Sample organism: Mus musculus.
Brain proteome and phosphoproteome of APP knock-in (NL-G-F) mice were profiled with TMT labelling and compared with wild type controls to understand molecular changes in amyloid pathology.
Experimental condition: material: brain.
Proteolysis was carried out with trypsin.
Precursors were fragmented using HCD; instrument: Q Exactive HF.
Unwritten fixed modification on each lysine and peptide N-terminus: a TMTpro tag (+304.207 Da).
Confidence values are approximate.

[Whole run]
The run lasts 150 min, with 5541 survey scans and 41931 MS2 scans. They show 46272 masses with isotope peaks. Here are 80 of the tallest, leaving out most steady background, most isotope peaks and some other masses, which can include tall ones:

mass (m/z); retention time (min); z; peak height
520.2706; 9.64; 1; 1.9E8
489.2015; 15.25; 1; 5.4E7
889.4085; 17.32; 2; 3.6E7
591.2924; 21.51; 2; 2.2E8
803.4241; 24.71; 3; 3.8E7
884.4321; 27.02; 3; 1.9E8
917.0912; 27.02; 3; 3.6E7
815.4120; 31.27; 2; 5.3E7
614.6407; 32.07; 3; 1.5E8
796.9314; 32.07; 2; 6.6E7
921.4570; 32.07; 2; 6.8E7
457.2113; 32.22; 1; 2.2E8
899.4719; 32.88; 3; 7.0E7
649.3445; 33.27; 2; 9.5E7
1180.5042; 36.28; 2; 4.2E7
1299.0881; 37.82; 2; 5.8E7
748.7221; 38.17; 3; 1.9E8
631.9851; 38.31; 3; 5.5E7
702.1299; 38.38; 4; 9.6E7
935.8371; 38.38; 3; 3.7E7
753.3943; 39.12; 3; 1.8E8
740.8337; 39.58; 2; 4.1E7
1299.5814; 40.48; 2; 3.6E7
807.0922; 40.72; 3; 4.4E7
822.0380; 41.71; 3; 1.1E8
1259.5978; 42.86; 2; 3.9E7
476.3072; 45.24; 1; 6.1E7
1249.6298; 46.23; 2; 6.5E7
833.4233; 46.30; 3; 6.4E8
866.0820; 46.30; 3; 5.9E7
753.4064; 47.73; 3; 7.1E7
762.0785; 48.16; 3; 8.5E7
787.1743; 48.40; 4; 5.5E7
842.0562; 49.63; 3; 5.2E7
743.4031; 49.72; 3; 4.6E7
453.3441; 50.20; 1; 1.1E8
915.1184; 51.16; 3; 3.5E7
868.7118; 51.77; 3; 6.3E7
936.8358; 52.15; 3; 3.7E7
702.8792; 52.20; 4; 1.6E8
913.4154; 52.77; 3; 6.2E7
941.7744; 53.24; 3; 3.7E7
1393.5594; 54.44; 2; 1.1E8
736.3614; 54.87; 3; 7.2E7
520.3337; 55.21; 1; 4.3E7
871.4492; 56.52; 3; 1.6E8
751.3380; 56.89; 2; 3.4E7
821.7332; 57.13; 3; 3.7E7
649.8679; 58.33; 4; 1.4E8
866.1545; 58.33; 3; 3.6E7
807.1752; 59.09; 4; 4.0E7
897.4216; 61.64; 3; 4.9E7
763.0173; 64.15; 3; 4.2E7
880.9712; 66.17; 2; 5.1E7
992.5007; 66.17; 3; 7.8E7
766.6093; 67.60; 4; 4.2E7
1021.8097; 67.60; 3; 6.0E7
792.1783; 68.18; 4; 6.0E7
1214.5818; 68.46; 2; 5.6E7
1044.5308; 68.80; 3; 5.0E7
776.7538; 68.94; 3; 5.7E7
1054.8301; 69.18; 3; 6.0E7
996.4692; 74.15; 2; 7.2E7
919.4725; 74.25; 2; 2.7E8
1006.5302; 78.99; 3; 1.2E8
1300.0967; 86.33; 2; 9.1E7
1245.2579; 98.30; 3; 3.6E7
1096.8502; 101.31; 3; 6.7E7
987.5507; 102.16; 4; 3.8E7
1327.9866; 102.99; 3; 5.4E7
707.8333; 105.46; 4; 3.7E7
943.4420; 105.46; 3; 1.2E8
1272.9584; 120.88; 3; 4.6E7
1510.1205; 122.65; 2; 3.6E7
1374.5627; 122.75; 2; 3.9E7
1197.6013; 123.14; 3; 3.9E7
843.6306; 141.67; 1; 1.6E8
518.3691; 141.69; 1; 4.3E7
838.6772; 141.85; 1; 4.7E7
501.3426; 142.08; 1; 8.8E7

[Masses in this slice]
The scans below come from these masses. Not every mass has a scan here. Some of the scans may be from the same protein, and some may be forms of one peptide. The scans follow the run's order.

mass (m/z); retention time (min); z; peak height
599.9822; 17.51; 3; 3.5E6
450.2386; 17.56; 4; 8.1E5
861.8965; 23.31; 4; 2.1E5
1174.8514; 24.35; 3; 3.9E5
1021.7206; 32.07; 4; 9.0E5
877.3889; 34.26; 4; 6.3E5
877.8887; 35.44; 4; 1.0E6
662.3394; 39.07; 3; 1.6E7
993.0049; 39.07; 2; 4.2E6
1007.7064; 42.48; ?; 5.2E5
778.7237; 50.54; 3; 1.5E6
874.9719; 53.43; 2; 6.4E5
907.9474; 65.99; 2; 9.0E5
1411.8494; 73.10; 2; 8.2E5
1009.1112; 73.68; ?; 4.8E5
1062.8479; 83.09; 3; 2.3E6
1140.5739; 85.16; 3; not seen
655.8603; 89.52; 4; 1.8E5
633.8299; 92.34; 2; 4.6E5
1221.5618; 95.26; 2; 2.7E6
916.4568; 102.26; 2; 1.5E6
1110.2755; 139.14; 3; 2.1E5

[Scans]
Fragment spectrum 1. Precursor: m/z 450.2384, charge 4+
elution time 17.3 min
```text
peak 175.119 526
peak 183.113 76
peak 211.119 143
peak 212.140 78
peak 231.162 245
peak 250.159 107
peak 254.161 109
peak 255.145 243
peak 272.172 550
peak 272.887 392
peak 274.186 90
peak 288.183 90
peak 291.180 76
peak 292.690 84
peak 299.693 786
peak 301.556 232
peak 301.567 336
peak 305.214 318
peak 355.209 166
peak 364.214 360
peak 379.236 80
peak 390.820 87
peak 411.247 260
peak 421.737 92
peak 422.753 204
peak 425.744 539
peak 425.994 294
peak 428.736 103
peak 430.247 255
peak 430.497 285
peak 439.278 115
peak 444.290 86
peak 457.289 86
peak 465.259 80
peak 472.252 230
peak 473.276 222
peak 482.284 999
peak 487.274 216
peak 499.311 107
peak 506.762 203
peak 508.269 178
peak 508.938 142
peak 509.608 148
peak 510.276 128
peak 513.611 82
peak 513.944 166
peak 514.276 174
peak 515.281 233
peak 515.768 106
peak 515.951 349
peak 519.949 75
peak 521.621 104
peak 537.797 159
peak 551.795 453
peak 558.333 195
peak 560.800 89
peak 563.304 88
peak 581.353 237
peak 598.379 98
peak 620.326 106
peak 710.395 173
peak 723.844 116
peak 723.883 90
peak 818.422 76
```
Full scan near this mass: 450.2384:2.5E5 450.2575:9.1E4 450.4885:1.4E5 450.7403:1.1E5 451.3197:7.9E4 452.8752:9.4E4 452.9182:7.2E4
Rank 1: RNLS(ph)SEEVARPR - fairly high; or RNLSS(ph)EEVARPR - very low
The site of the modification is ambiguous.
Interpreted peaks for the first candidate: 482.284 = y4-NH3 | 299.693 = y5^2 | 272.172 = y2 | 425.744 = parent-H3PO4^4 | 175.119 = y1 | 551.795 = b7-H3PO4^2 | 364.214 = y6^2 | 305.214 = whole tag | 425.994 = parent-H3PO4^4 13C | 411.247 = y3-NH3 | 231.162 = b1^2 | 255.145 = y2-NH3 | 581.353 = y5-NH3 | 472.252 = y8^2 | 487.274 = b6-H3PO4^2 | 422.753 = b5-H3PO4^2 | 506.762 = y9-H3PO4^2 | 558.333 = b2-NH3 | 710.395 = y6-NH3 | 355.209 = y6-H2O^2 | 254.161 = y2-H2O | 499.311 = y4 | 250.159 = y4^2 | 620.326 = y11-H3PO4^2 | 428.736 = y7^2 | 598.379 = y5 | 288.183 = b2^2 | 563.304 = y10-H3PO4^2 | 379.236 = b4-H3PO4^2 | 291.180 = y5-NH3^2

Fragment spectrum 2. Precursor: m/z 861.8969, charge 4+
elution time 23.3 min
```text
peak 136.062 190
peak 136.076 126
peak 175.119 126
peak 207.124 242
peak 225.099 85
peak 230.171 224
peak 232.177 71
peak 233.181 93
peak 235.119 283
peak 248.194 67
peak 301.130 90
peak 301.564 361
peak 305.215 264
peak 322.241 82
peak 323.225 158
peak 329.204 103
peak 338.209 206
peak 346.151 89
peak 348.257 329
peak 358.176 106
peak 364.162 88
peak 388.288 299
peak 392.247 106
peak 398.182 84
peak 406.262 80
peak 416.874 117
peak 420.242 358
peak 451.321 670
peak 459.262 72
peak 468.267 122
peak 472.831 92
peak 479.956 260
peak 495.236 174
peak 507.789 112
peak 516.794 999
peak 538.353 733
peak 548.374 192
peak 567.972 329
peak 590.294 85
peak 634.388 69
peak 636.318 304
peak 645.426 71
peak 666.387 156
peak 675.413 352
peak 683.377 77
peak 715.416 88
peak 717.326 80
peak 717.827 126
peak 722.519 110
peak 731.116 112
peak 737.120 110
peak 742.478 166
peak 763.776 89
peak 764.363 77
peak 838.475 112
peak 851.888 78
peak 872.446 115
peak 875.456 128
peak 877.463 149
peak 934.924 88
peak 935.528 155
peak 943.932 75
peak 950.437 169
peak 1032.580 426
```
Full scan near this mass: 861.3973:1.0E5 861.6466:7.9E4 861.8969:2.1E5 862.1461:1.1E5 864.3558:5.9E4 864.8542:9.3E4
Rank 1: DTDSTGS(ph)PDRDGM(ox)QPSPHEPPYHSK as its M+2 isotope - low; or DTDS(ph)TGSPDRDGM(ox)QPSPHEPPYHSK as its M+2 isotope - very low; or DTDST(ph)GSPDRDGM(ox)QPSPHEPPYHSK as its M+2 isotope - very low
The site of the modification is ambiguous.
Interpreted peaks for the first candidate: 516.794 = y6^2 | 538.353 = y2 | 451.321 = y1 | 1032.580 = y6 | 420.242 = b1 | 675.413 = y3 | 636.318 = b3 | 235.119 = internal PH | 305.215 = whole tag | 207.124 = internal PH-CO | 338.209 = y3^2 | 495.236 = internal PPYH | 950.437 = b7-H3PO4 | 935.528 = y5 | 717.827 = b11-H3PO4^2 13C | 136.076 = immonium Y | 468.267 = y5^2 | 507.789 = y6-H2O^2 | 838.475 = y4 | 358.176 = internal PPY | 392.247 = a1 | 329.204 = y3-H2O^2 | 301.130 = internal YH | 346.151 = internal PHE-H2O | 364.162 = internal PHE | 225.099 = internal HS | 398.182 = internal PYH | 717.326 = b11-H3PO4^2 | 459.262 = y5-H2O^2

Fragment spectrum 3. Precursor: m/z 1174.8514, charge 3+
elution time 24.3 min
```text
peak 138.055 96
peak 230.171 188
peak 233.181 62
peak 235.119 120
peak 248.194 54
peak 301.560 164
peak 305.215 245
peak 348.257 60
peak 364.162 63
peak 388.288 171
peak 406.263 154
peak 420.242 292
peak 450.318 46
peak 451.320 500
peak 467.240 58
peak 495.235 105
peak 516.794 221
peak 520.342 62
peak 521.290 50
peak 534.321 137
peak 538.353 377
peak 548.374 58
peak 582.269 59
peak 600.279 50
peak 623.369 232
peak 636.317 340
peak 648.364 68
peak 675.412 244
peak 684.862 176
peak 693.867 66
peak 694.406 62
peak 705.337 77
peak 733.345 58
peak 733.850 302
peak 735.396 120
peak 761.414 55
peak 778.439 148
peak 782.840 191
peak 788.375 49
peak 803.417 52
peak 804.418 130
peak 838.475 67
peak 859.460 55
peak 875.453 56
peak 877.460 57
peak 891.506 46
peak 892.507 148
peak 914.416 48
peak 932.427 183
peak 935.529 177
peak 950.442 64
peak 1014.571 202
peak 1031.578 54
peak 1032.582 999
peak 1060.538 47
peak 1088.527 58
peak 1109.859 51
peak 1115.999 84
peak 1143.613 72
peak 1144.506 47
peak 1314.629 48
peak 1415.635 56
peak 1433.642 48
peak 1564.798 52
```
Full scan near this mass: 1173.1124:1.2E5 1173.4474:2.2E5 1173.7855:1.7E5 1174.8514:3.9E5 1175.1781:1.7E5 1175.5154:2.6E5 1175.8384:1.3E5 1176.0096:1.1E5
Rank 1: DTDS(ph)TGSPDRDGM(ox)QPS(ph)PHEPPYHSK - low; or DTDSTGS(ph)PDRDGM(ox)QPS(ph)PHEPPYHSK - very low; or DTDST(ph)GSPDRDGM(ox)QPS(ph)PHEPPYHSK - very low
The site of the modification is ambiguous.
Interpreted peaks for the first candidate: 1032.582 = y6 | 451.320 = y1 | 538.353 = y2 | 636.317 = b3 | 420.242 = b1 | 305.215 = whole tag | 675.412 = y3 | 516.794 = y6^2 | 1014.571 = y6-H2O | 935.529 = y5 | 235.119 = internal PH | 495.235 = internal PPYH | 705.337 = b4-H3PO4 | 1143.613 = y7-H2O | 838.475 = y4 | 950.442 = b7-H3PO4 | 364.162 = internal PHE | 520.342 = y2-H2O | 582.269 = internal PPYHS | 521.290 = b2 | 1433.642 = b11-H3PO4

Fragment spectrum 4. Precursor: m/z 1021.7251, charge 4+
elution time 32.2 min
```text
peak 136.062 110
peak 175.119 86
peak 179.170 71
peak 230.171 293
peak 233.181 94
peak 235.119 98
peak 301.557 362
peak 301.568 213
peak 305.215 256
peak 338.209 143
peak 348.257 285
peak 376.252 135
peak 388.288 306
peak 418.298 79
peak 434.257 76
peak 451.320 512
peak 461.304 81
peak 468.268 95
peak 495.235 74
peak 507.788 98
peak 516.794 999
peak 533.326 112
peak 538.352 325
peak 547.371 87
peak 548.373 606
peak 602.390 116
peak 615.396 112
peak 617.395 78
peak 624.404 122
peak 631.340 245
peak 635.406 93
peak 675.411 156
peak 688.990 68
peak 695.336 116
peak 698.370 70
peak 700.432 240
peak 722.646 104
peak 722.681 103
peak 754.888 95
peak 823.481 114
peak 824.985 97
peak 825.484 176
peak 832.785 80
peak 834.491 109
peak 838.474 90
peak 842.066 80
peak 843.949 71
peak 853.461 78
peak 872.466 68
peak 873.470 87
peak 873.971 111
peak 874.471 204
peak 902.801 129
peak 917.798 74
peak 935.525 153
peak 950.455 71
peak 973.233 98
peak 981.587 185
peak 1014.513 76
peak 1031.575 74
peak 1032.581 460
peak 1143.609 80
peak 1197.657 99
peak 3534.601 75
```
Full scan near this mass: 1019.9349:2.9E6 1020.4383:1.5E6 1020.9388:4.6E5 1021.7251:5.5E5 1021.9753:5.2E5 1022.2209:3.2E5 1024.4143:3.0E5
Rank 1: EKDTDSTGS(ph)PDRDGM(ox)QPS(ph)PHEPPYHSK - low; or EKDTDS(ph)TGSPDRDGM(ox)QPS(ph)PHEPPYHSK - very low; or EKDTDS(ph)TGS(ph)PDRDGM(ox)QPSPHEPPYHSK - very low; or EKDTDST(ph)GSPDRDGM(ox)QPS(ph)PHEPPYHSK - very low
The site of the modification is ambiguous.
Interpreted peaks for the first candidate: 516.794 = y6^2 | 451.320 = y1 | 1032.581 = y6 | 538.352 = y2 | 305.215 = whole tag | 981.587 = b3 | 675.411 = y3 | 935.525 = y5 | 338.209 = y3^2 | 1197.657 = b5 | 507.788 = y6-H2O^2 | 468.268 = y5^2 | 838.474 = y4 | 1143.609 = y7-H2O | 434.257 = b1 | 495.235 = internal PPYH | 698.370 = y9^2

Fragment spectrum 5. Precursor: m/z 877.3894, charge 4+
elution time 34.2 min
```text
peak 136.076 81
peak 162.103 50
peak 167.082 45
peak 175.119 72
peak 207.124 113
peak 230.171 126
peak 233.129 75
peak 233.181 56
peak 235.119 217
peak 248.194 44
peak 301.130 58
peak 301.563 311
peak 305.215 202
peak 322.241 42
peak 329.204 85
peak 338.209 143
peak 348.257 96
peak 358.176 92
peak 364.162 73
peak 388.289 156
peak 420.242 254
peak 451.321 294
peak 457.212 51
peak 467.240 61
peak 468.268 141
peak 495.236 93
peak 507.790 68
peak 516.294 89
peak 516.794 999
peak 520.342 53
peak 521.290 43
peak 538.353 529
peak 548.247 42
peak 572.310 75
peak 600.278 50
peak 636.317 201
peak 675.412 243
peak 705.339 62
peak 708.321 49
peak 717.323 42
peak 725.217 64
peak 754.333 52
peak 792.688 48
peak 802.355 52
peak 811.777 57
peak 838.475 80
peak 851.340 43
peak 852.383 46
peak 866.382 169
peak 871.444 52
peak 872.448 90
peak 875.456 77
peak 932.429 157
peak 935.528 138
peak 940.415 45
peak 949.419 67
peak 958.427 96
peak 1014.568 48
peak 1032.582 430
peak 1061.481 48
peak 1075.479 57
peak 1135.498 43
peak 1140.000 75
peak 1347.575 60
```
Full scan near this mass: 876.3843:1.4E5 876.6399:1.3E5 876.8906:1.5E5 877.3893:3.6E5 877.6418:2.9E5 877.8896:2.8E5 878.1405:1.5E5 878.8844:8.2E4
Rank 1: DTDS(ph)TGS(ph)PDRDGMQPSPHEPPYHSK - very low; or DTDS(ph)TGSPDRDGMQPS(ph)PHEPPYHSK - very low; or DTDSTGS(ph)PDRDGMQPS(ph)PHEPPYHSK - very low; or DTDST(ph)GS(ph)PDRDGMQPSPHEPPYHSK - very low
The site of the modification is ambiguous.
Interpreted peaks for the first candidate: 516.794 = y6^2 | 538.353 = y2 | 1032.582 = y6 | 451.321 = y1 | 420.242 = b1 | 675.412 = y3 | 235.119 = internal PH | 305.215 = whole tag | 636.317 = b3 | 338.209 = y3^2 | 468.268 = y5^2 | 935.528 = y5 | 207.124 = internal PH-CO | 495.236 = internal PPYH | 358.176 = internal PPY | 329.204 = y3-H2O^2 | 136.076 = immonium Y | 838.475 = y4 | 572.310 = y7-H2O^2 | 364.162 = internal PHE | 507.790 = y6-H2O^2 | 705.339 = b4-H3PO4 | 301.130 = internal YH | 520.342 = y2-H2O | 1014.568 = y6-H2O | 851.340 = b13-H3PO4^2 | 521.290 = b2 | 548.247 = internal PSPHE

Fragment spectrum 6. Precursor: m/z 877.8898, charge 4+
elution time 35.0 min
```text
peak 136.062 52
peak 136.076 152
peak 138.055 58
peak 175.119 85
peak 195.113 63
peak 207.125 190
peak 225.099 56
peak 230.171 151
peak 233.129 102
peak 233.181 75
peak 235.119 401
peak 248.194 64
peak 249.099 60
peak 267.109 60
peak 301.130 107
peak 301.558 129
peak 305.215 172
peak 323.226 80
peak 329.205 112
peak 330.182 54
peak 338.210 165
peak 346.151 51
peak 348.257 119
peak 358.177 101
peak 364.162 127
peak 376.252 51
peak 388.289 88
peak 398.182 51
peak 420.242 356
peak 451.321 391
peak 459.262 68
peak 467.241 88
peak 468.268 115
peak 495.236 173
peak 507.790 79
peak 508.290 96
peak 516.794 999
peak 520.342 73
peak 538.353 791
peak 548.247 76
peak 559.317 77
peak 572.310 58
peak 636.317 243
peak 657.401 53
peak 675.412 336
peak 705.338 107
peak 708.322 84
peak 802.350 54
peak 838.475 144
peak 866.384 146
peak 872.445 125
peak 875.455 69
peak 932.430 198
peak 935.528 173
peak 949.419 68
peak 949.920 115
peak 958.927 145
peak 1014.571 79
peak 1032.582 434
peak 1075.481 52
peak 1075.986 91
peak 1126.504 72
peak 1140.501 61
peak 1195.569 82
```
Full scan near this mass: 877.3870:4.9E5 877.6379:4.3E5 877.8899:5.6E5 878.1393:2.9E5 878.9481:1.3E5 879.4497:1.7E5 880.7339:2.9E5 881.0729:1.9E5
Rank 1: DTDS(ph)TGS(ph)PDRDGMQPSPHEPPYHSK as its M+2 isotope - very low; or DTDS(ph)TGSPDRDGMQPS(ph)PHEPPYHSK as its M+2 isotope - very low; or DTDSTGS(ph)PDRDGMQPS(ph)PHEPPYHSK as its M+2 isotope - very low; or DTDST(ph)GSPDRDGMQPS(ph)PHEPPYHSK as its M+2 isotope - very low
The site of the modification is ambiguous.
Interpreted peaks for the first candidate: 516.794 = y6^2 | 538.353 = y2 | 1032.582 = y6 | 235.119 = internal PH | 451.321 = y1 | 420.242 = b1 | 675.412 = y3 | 636.317 = b3 | 207.125 = internal PH-CO | 935.528 = y5 | 495.236 = internal PPYH | 305.215 = whole tag | 338.210 = y3^2 | 136.076 = immonium Y | 838.475 = y4 | 364.162 = internal PHE | 468.268 = y5^2 | 329.205 = y3-H2O^2 | 301.130 = internal YH | 705.338 = b4-H3PO4 | 358.177 = internal PPY | 508.290 = y6-H2O^2 13C | 1014.571 = y6-H2O | 507.790 = y6-H2O^2 | 548.247 = internal PSPHE | 520.342 = y2-H2O | 459.262 = y5-H2O^2 | 195.113 = internal PP | 267.109 = internal HE | 249.099 = internal HE-H2O | 572.310 = y7-H2O^2 | 225.099 = internal HS | 657.401 = y3-H2O | 346.151 = internal PHE-H2O | 398.182 = internal PYH

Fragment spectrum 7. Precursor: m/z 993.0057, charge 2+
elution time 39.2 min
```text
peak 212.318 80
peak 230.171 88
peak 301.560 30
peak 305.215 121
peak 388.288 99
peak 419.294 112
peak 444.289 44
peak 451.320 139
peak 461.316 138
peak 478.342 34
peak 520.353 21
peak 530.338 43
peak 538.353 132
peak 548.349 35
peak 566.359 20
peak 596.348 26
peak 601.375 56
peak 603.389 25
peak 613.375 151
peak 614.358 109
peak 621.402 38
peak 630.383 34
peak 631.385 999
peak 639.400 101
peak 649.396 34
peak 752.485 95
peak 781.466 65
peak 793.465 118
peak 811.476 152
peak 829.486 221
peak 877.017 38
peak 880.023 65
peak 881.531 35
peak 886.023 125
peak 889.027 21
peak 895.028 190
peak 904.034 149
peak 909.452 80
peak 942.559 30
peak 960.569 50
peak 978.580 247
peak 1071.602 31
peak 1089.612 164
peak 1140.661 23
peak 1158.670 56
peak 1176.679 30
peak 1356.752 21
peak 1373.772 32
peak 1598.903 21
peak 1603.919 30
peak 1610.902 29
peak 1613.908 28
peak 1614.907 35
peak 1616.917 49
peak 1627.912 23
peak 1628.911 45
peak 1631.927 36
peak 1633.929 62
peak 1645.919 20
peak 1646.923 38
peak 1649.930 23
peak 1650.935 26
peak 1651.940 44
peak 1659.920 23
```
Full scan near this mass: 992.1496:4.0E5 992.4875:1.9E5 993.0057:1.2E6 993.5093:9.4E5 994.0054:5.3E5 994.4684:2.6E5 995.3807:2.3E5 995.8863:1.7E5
Rank 1: RST(ph)PT(ph)PELTSK - fairly high
Interpreted peaks: 631.385 = b3-H3PO4 | 978.580 = y6 | 451.320 = y1 | 461.316 = b1 | 538.353 = y2 | 305.215 = whole tag | 639.400 = y3 | 752.485 = y4 | 909.452 = b5-H3PO4 | 1158.670 = y8-H3PO4 | 960.569 = y6-H2O | 530.338 = b2-H2O | 881.531 = y5 | 548.349 = b2 | 520.353 = a2

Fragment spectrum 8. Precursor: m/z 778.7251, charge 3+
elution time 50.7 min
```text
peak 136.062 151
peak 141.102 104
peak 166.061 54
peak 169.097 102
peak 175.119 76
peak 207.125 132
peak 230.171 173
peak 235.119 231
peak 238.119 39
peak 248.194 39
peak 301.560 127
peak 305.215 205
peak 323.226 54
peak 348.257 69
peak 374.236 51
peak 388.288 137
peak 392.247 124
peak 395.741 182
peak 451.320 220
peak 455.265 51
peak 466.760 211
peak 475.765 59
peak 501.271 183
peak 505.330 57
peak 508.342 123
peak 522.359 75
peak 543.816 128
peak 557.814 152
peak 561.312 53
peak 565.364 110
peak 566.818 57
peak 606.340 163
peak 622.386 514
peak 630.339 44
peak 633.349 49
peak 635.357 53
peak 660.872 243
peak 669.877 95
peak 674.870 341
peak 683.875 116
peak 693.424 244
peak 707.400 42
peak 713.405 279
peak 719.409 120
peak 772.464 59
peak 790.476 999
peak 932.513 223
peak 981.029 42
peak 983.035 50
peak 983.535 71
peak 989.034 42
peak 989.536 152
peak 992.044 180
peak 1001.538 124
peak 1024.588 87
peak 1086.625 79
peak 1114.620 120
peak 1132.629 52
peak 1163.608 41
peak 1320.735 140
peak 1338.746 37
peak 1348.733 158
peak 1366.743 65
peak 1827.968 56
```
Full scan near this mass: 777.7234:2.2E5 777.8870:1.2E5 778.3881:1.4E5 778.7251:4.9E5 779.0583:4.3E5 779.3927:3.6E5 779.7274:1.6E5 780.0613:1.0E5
Rank 1: SLS(ph)RS(ph)NSLPHPAGGGK as its M+1 isotope - low; or SLS(ph)RSNS(ph)LPHPAGGGK as its M+1 isotope - very low; or SLSRS(ph)NS(ph)LPHPAGGGK as its M+1 isotope - very low; or SLS(ph)RS(ph)N(deam)SLPHPAGGGK - very low
Interpreted peaks for the first candidate: 790.476 = y6 | 622.386 = y4 | 693.424 = y5 | 660.872 = y11-H2O^2 | 451.320 = y1 | 305.215 = whole tag | 395.741 = y6^2 | 1320.735 = y11-H2O | 392.247 = b1 | 508.342 = y2 | 565.364 = y3 | 669.877 = y11^2 | 1024.588 = y8 | 505.330 = b2 | 1338.746 = y11

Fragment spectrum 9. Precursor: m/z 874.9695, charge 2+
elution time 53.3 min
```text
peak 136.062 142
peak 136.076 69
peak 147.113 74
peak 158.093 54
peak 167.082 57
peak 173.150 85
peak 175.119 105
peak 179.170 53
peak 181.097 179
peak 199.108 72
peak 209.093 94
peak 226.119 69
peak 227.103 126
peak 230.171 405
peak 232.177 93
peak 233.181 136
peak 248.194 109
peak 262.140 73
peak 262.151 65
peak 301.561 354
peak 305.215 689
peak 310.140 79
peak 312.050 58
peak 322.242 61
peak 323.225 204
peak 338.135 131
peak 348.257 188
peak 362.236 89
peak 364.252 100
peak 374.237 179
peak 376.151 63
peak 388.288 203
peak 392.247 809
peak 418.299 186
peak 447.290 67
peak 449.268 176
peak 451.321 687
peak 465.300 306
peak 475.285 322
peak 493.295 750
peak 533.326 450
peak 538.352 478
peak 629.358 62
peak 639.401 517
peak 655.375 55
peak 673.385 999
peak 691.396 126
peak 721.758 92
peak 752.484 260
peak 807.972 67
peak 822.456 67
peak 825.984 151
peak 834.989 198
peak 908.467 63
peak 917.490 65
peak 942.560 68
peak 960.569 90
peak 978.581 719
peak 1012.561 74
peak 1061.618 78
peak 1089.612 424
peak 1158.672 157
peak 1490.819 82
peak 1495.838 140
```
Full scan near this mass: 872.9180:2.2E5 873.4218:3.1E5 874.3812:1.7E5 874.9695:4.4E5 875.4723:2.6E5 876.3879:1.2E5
Compared with scan 7, this peptide measures about 236.07 Da lighter. Recurring here: scan 7's y1, y2, y3, y4 and y6.
Rank 1: STPT(ph)PELTSK - high
Interpreted peaks: 673.385 = b4-H3PO4 | 392.247 = b1 | 493.295 = b2 | 978.581 = y6 | 305.215 = whole tag | 451.321 = y1 | 639.401 = y3 | 538.352 = y2 | 475.285 = b2-H2O | 465.300 = a2 | 752.484 = y4 | 181.097 = internal TP-H2O | 1158.672 = y8-H3PO4 | 825.984 = parent-H3PO4^2 | 227.103 = internal PE | 364.252 = a1 | 209.093 = internal PE-H2O | 960.569 = y6-H2O | 1061.618 = y7-H3PO4 | 1012.561 = b7-H3PO4 | 199.108 = internal TP

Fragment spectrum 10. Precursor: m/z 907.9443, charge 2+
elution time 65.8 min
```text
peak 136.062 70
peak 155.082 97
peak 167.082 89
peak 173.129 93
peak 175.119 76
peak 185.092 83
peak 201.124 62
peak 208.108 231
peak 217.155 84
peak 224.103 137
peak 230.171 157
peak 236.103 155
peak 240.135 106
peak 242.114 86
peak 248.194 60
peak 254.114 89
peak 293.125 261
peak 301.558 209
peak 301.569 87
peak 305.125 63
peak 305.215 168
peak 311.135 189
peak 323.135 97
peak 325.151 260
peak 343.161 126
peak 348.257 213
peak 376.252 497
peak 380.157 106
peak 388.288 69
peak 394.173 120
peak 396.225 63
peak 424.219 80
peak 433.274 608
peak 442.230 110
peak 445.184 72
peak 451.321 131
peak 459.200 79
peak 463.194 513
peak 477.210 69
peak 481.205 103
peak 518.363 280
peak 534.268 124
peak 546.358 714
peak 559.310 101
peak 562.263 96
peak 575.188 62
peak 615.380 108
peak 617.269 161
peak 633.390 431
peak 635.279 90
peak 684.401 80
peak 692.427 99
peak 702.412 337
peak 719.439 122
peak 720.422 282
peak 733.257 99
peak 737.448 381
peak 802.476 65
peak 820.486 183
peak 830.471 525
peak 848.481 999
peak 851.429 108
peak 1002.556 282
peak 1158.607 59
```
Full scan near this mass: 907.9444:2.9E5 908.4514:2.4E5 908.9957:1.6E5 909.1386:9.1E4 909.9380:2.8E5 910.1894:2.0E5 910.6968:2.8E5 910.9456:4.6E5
Rank 1: AGISSQPGSS(ph)PSGTVV - fairly high; or AGISSQPGS(ph)SPSGTVV - very low
The site of the modification is ambiguous.
Interpreted peaks for the first candidate: 848.481 = b6 | 546.358 = b3 | 433.274 = b2 | 830.471 = b6-H2O | 376.252 = b1 | 633.390 = b4 | 702.412 = b5-H2O | 1002.556 = b8 | 720.422 = b5 | 518.363 = a3 | 348.257 = a1 | 820.486 = a6 | 305.215 = whole tag | 224.103 = internal PGS-H2O | 343.161 = internal PSGT | 442.230 = internal PSGTV | 615.380 = b4-H2O | 559.310 = y6 | 692.427 = a5 | 155.082 = internal PG | 173.129 = internal IS-CO | 167.082 = internal PS-H2O | 242.114 = internal PGS | 217.155 = y2 | 185.092 = internal PS | 201.124 = internal IS | 1158.607 = b10-H3PO4

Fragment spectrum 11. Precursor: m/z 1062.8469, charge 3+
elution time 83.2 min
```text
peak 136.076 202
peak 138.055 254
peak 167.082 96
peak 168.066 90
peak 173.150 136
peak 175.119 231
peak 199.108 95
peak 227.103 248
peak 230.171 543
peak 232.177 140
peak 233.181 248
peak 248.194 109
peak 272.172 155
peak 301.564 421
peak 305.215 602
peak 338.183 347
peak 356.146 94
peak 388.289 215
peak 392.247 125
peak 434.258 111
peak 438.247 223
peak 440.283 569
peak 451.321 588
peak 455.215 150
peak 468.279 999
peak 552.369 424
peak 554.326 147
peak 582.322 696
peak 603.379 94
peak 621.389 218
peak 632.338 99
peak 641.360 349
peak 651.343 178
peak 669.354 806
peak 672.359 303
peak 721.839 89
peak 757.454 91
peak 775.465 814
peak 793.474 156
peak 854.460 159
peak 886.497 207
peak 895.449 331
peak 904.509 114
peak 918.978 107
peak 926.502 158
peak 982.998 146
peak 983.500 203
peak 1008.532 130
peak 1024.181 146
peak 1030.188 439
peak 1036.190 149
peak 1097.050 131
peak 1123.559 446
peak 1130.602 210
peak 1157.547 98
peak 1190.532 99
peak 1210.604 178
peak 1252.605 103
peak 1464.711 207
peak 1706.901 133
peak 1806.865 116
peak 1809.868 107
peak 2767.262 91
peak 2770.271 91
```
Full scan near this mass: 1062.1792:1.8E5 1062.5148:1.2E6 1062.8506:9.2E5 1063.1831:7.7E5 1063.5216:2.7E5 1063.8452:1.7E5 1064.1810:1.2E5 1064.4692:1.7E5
Rank 1: YNSPELDEEGYSIRPEEPGS(ph)TK as its M+1 isotope - fairly high; or YNSPELDEEGYSIRPEEPGST(ph)K as its M+1 isotope - very low
The site of the modification is ambiguous.
Interpreted peaks for the first candidate: 468.279 = b1 | 775.465 = y5-H3PO4 | 669.354 = b3 | 582.322 = b2 | 305.215 = whole tag | 451.321 = y1 | 440.283 = a1 | 1123.559 = b7 | 552.369 = y2 | 641.360 = a3 | 895.449 = b5 | 227.103 = internal PE | 621.389 = y3-H3PO4 | 1130.602 = y8-H3PO4 | 983.500 = y15-H3PO4^2 13C | 136.076 = immonium Y | 651.343 = b3-H2O | 455.215 = internal PELD | 554.326 = a2 | 982.998 = y15-H3PO4^2 | 1706.901 = y13-H3PO4 | 1097.050 = y17-H3PO4^2 | 1008.532 = b6 | 904.509 = y6-H3PO4 | 1252.605 = b8 | 199.108 = internal PE-CO | 356.146 = internal PEE

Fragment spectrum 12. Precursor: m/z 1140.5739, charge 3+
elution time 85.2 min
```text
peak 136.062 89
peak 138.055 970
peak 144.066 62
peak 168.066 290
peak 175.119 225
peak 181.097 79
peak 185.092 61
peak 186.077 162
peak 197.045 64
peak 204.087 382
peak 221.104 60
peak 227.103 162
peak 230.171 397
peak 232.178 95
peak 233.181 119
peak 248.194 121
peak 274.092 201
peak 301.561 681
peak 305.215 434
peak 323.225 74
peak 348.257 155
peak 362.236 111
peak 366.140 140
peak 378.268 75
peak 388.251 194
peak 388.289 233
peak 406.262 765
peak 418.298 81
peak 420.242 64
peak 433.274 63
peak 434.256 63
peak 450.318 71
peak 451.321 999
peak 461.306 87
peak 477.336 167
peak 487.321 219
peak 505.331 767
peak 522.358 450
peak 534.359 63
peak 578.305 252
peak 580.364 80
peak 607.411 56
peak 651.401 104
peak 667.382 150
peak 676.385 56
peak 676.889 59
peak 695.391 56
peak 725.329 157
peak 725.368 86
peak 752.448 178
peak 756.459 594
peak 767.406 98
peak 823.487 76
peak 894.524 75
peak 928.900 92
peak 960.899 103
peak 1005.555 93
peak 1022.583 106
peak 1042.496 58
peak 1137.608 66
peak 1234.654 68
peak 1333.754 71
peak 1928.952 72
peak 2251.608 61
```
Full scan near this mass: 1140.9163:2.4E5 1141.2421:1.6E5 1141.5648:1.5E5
Rank 1: TVPAT(ph)PPRTGSPLTVAT(ph)GNDQAATEAK - low; or TVPAT(ph)PPRTGSPLT(ph)VATGNDQAATEAK - very low
The site of the modification is ambiguous.
Interpreted peaks for the first candidate: 451.321 = y1 | 505.331 = b2 | 406.262 = b1 | 756.459 = b5-H3PO4 | 522.358 = y2 | 305.215 = whole tag | 487.321 = b2-H2O | 752.448 = y4 | 477.336 = a2 | 1022.583 = y7 | 651.401 = y3 | 1005.555 = y7-NH3 | 823.487 = y5 | 378.268 = a1 | 894.524 = y6 | 1234.654 = y22-H3PO4^2 | 1137.608 = y8 | 676.889 = b11-H3PO4^2 13C | 676.385 = b11-H3PO4^2

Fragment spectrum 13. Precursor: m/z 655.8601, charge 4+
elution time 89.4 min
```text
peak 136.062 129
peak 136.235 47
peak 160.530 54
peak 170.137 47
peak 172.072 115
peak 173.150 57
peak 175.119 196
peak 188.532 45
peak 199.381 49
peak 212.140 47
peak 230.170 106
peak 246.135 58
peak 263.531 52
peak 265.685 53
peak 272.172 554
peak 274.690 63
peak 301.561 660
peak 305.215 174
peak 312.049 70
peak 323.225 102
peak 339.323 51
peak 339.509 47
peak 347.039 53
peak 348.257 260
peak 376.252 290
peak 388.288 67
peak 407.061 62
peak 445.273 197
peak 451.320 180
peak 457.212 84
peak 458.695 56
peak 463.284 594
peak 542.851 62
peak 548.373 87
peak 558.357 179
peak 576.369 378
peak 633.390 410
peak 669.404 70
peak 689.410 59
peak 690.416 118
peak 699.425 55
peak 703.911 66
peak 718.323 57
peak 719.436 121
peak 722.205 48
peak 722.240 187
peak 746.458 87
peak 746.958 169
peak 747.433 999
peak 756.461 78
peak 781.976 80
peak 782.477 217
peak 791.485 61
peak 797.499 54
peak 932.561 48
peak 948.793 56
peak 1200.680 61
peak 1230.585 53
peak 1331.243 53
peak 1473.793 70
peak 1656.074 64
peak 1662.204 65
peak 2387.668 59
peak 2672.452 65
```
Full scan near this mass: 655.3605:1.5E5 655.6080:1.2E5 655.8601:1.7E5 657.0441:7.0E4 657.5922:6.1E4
Rank 1: ASIGNIALS(ph)PSPVRKS(ph)PR as its M+2 isotope - low; or ASIGNIALSPS(ph)PVRKS(ph)PR as its M+2 isotope - very low; or ASIGNIALS(ph)PS(ph)PVRKSPR as its M+2 isotope - very low
The site of the modification is ambiguous.
Interpreted peaks for the first candidate: 747.433 = b5 | 463.284 = b2 | 272.172 = y2 | 633.390 = b4 | 576.369 = b3 | 376.252 = b1 | 348.257 = a1 | 445.273 = b2-H2O | 175.119 = y1 | 558.357 = b3-H2O | 305.215 = whole tag | 719.436 = a5 | 172.072 = internal GN | 548.373 = a3

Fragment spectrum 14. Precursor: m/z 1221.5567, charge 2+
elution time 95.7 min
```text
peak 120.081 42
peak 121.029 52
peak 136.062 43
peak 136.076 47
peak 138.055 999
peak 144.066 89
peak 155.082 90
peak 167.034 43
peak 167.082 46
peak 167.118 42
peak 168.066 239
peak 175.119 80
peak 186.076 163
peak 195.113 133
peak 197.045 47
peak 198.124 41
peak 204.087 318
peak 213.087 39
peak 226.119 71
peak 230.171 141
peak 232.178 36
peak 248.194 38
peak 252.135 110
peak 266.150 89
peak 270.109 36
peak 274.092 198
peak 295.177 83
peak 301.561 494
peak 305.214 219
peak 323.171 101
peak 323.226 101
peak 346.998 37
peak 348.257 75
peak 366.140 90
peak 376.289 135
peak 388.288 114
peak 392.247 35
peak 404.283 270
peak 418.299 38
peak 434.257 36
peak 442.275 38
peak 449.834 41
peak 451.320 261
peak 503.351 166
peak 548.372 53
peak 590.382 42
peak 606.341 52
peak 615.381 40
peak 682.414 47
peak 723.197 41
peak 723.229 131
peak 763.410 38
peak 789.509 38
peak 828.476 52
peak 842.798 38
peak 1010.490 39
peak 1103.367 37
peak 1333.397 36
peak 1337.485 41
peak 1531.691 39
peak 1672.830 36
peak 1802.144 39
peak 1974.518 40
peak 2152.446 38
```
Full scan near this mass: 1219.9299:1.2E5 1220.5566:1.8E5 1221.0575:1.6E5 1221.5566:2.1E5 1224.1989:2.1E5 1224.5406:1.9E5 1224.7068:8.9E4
Rank 1: no reliable match

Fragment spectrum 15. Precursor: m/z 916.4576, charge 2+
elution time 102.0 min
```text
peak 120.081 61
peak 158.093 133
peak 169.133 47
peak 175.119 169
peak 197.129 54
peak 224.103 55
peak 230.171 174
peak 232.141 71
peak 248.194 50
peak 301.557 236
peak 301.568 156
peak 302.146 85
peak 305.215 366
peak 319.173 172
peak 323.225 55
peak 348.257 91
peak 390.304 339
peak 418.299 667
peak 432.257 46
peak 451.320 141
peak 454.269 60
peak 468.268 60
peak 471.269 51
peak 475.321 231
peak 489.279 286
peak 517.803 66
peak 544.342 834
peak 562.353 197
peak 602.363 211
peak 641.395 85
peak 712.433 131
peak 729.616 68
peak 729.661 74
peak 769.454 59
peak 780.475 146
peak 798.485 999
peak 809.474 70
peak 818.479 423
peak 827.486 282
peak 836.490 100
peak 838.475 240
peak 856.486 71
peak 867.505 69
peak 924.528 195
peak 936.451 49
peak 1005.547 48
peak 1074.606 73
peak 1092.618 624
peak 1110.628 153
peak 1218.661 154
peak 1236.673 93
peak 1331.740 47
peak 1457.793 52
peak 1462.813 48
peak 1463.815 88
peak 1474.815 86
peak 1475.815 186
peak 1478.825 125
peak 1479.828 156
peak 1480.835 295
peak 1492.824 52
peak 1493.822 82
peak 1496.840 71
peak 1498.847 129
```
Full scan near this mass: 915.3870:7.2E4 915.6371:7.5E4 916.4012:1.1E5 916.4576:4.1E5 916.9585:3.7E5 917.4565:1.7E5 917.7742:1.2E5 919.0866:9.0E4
Rank 1: LGS(ph)PAGS(ph)PVLGISGR - high
Interpreted peaks: 798.485 = y8 | 544.342 = b3-H3PO4 | 418.299 = b1 | 1092.618 = y12-H3PO4 | 305.215 = whole tag | 390.304 = a1 | 489.279 = y5 | 475.321 = b2 | 602.363 = y6 | 924.528 = y10-H3PO4 | 319.173 = y3 | 175.119 = y1 | 780.475 = y8-H2O | 158.093 = y1-NH3 | 712.433 = b5-H3PO4 | 302.146 = y3-NH3 | 641.395 = b4-H3PO4 | 232.141 = y2 | 867.505 = y9-H3PO4 | 769.454 = b6-H3PO4 | 197.129 = internal PV | 471.269 = y5-H2O | 936.451 = b7-H3PO4 | 169.133 = internal PV-CO | 432.257 = y4

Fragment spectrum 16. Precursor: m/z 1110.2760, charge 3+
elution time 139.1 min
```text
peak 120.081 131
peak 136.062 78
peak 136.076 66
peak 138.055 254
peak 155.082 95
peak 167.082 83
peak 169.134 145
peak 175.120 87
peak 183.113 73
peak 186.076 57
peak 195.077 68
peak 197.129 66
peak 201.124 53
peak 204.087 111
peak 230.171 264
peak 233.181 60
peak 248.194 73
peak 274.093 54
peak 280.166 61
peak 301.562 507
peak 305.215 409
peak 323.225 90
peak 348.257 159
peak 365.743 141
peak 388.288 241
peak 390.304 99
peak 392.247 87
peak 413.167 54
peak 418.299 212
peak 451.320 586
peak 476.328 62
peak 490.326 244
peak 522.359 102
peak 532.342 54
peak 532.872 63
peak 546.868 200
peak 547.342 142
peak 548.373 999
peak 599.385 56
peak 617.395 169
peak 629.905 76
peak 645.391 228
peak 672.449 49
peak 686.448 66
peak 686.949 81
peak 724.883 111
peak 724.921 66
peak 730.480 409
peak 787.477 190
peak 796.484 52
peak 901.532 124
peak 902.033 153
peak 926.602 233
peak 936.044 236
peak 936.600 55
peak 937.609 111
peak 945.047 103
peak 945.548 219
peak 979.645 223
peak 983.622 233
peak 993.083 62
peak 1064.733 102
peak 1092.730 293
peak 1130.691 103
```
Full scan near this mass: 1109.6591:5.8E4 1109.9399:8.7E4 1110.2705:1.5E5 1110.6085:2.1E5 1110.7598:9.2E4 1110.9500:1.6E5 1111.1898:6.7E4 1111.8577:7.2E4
Rank 1: IEKLPS(ph)ISDLDSIFGPVLS(ph)PK as its M+1 isotope - high
Interpreted peaks: 548.373 = y2 | 451.320 = y1 | 305.215 = whole tag | 730.480 = y4-H3PO4 | 1092.730 = b4 | 490.326 = b3^2 | 926.602 = y6-H3PO4 | 983.622 = y7-H3PO4 | 979.645 = b3 | 945.548 = b12-H3PO4^2 13C | 418.299 = b1 | 546.868 = b4^2 | 787.477 = b9-H3PO4^2 | 617.395 = y3-H3PO4 | 902.033 = b11-H3PO4^2 13C | 169.134 = internal PV-CO | 547.342 = b2 | 365.743 = y4-H3PO4^2 | 120.081 = immonium F | 901.532 = b11-H3PO4^2 | 945.047 = b12-H3PO4^2 | 1130.691 = y8-H3PO4 | 1064.733 = a4 | 390.304 = a1 | 155.082 = internal GP | 686.949 = b7-H3PO4^2 13C | 629.905 = b6-H3PO4^2 | 183.113 = internal IS-H2O | 686.448 = b7-H3PO4^2 | 197.129 = internal PV | 201.124 = internal IS

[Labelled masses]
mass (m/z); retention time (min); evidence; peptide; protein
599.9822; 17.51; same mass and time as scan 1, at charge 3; RNLS(ph)SEEVARPR (site uncertain); Sgip1
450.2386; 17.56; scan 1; RNLS(ph)SEEVARPR (site uncertain); Sgip1
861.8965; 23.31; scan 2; DTDSTGS(ph)PDRDGM(ox)QPSPHEPPYHSK as its M+2 isotope (site uncertain); Sgip1
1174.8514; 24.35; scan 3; DTDS(ph)TGSPDRDGM(ox)QPS(ph)PHEPPYHSK (site uncertain); Sgip1
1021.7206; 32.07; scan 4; EKDTDSTGS(ph)PDRDGM(ox)QPS(ph)PHEPPYHSK (only a guess); Sgip1, if the peptide is right
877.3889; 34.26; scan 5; DTDS(ph)TGS(ph)PDRDGMQPSPHEPPYHSK (only a guess); Sgip1, if the peptide is right
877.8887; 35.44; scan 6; DTDS(ph)TGS(ph)PDRDGMQPSPHEPPYHSK as its M+2 isotope (only a guess); Sgip1, if the peptide is right
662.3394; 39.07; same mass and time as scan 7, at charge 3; RST(ph)PT(ph)PELTSK; Sgip1
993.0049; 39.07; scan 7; RST(ph)PT(ph)PELTSK; Sgip1
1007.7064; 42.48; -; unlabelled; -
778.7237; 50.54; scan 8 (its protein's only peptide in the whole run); SLS(ph)RS(ph)NSLPHPAGGGK as its M+1 isotope (modification uncertain); Dmwd (rests on one peptide)
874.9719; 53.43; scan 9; STPT(ph)PELTSK; Sgip1
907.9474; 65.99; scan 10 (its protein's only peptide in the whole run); AGISSQPGSS(ph)PSGTVV (site uncertain); a variant or close relative of Dmwd (rests on one peptide)
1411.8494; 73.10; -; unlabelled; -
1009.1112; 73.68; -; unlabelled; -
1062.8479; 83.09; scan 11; YNSPELDEEGYSIRPEEPGS(ph)TK as its M+1 isotope (site uncertain); Sgip1
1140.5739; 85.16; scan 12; TVPAT(ph)PPRTGSPLTVAT(ph)GNDQAATEAK (only a guess); Sgip1, if the peptide is right
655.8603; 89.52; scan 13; ASIGNIALS(ph)PSPVRKS(ph)PR as its M+2 isotope (site uncertain); Sgip1
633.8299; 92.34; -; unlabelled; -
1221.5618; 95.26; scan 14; unlabelled; -
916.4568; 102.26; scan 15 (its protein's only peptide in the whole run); LGS(ph)PAGS(ph)PVLGISGR; Dgkq (rests on one peptide)
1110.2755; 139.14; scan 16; IEKLPS(ph)ISDLDSIFGPVLS(ph)PK as its M+1 isotope; Sgip1

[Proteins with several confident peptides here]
- Scans 1, 2, 3, 7, 9, 11, 13 and 16: 7 peptides of SH3-containing GRB2-like protein 3-interacting protein 1 (Sgip1, Q8VD37). These scans cover residues 21-45, 76-97, 141-158, 166-188 and 282-302 of its 806 residues. Scans 4, 5, 6 and 12 may belong here too.
- Scans 8 and 10: 2 peptides of Dystrophia myotonica WD repeat-containing protein (Dmwd, Q08274) or of its close relatives.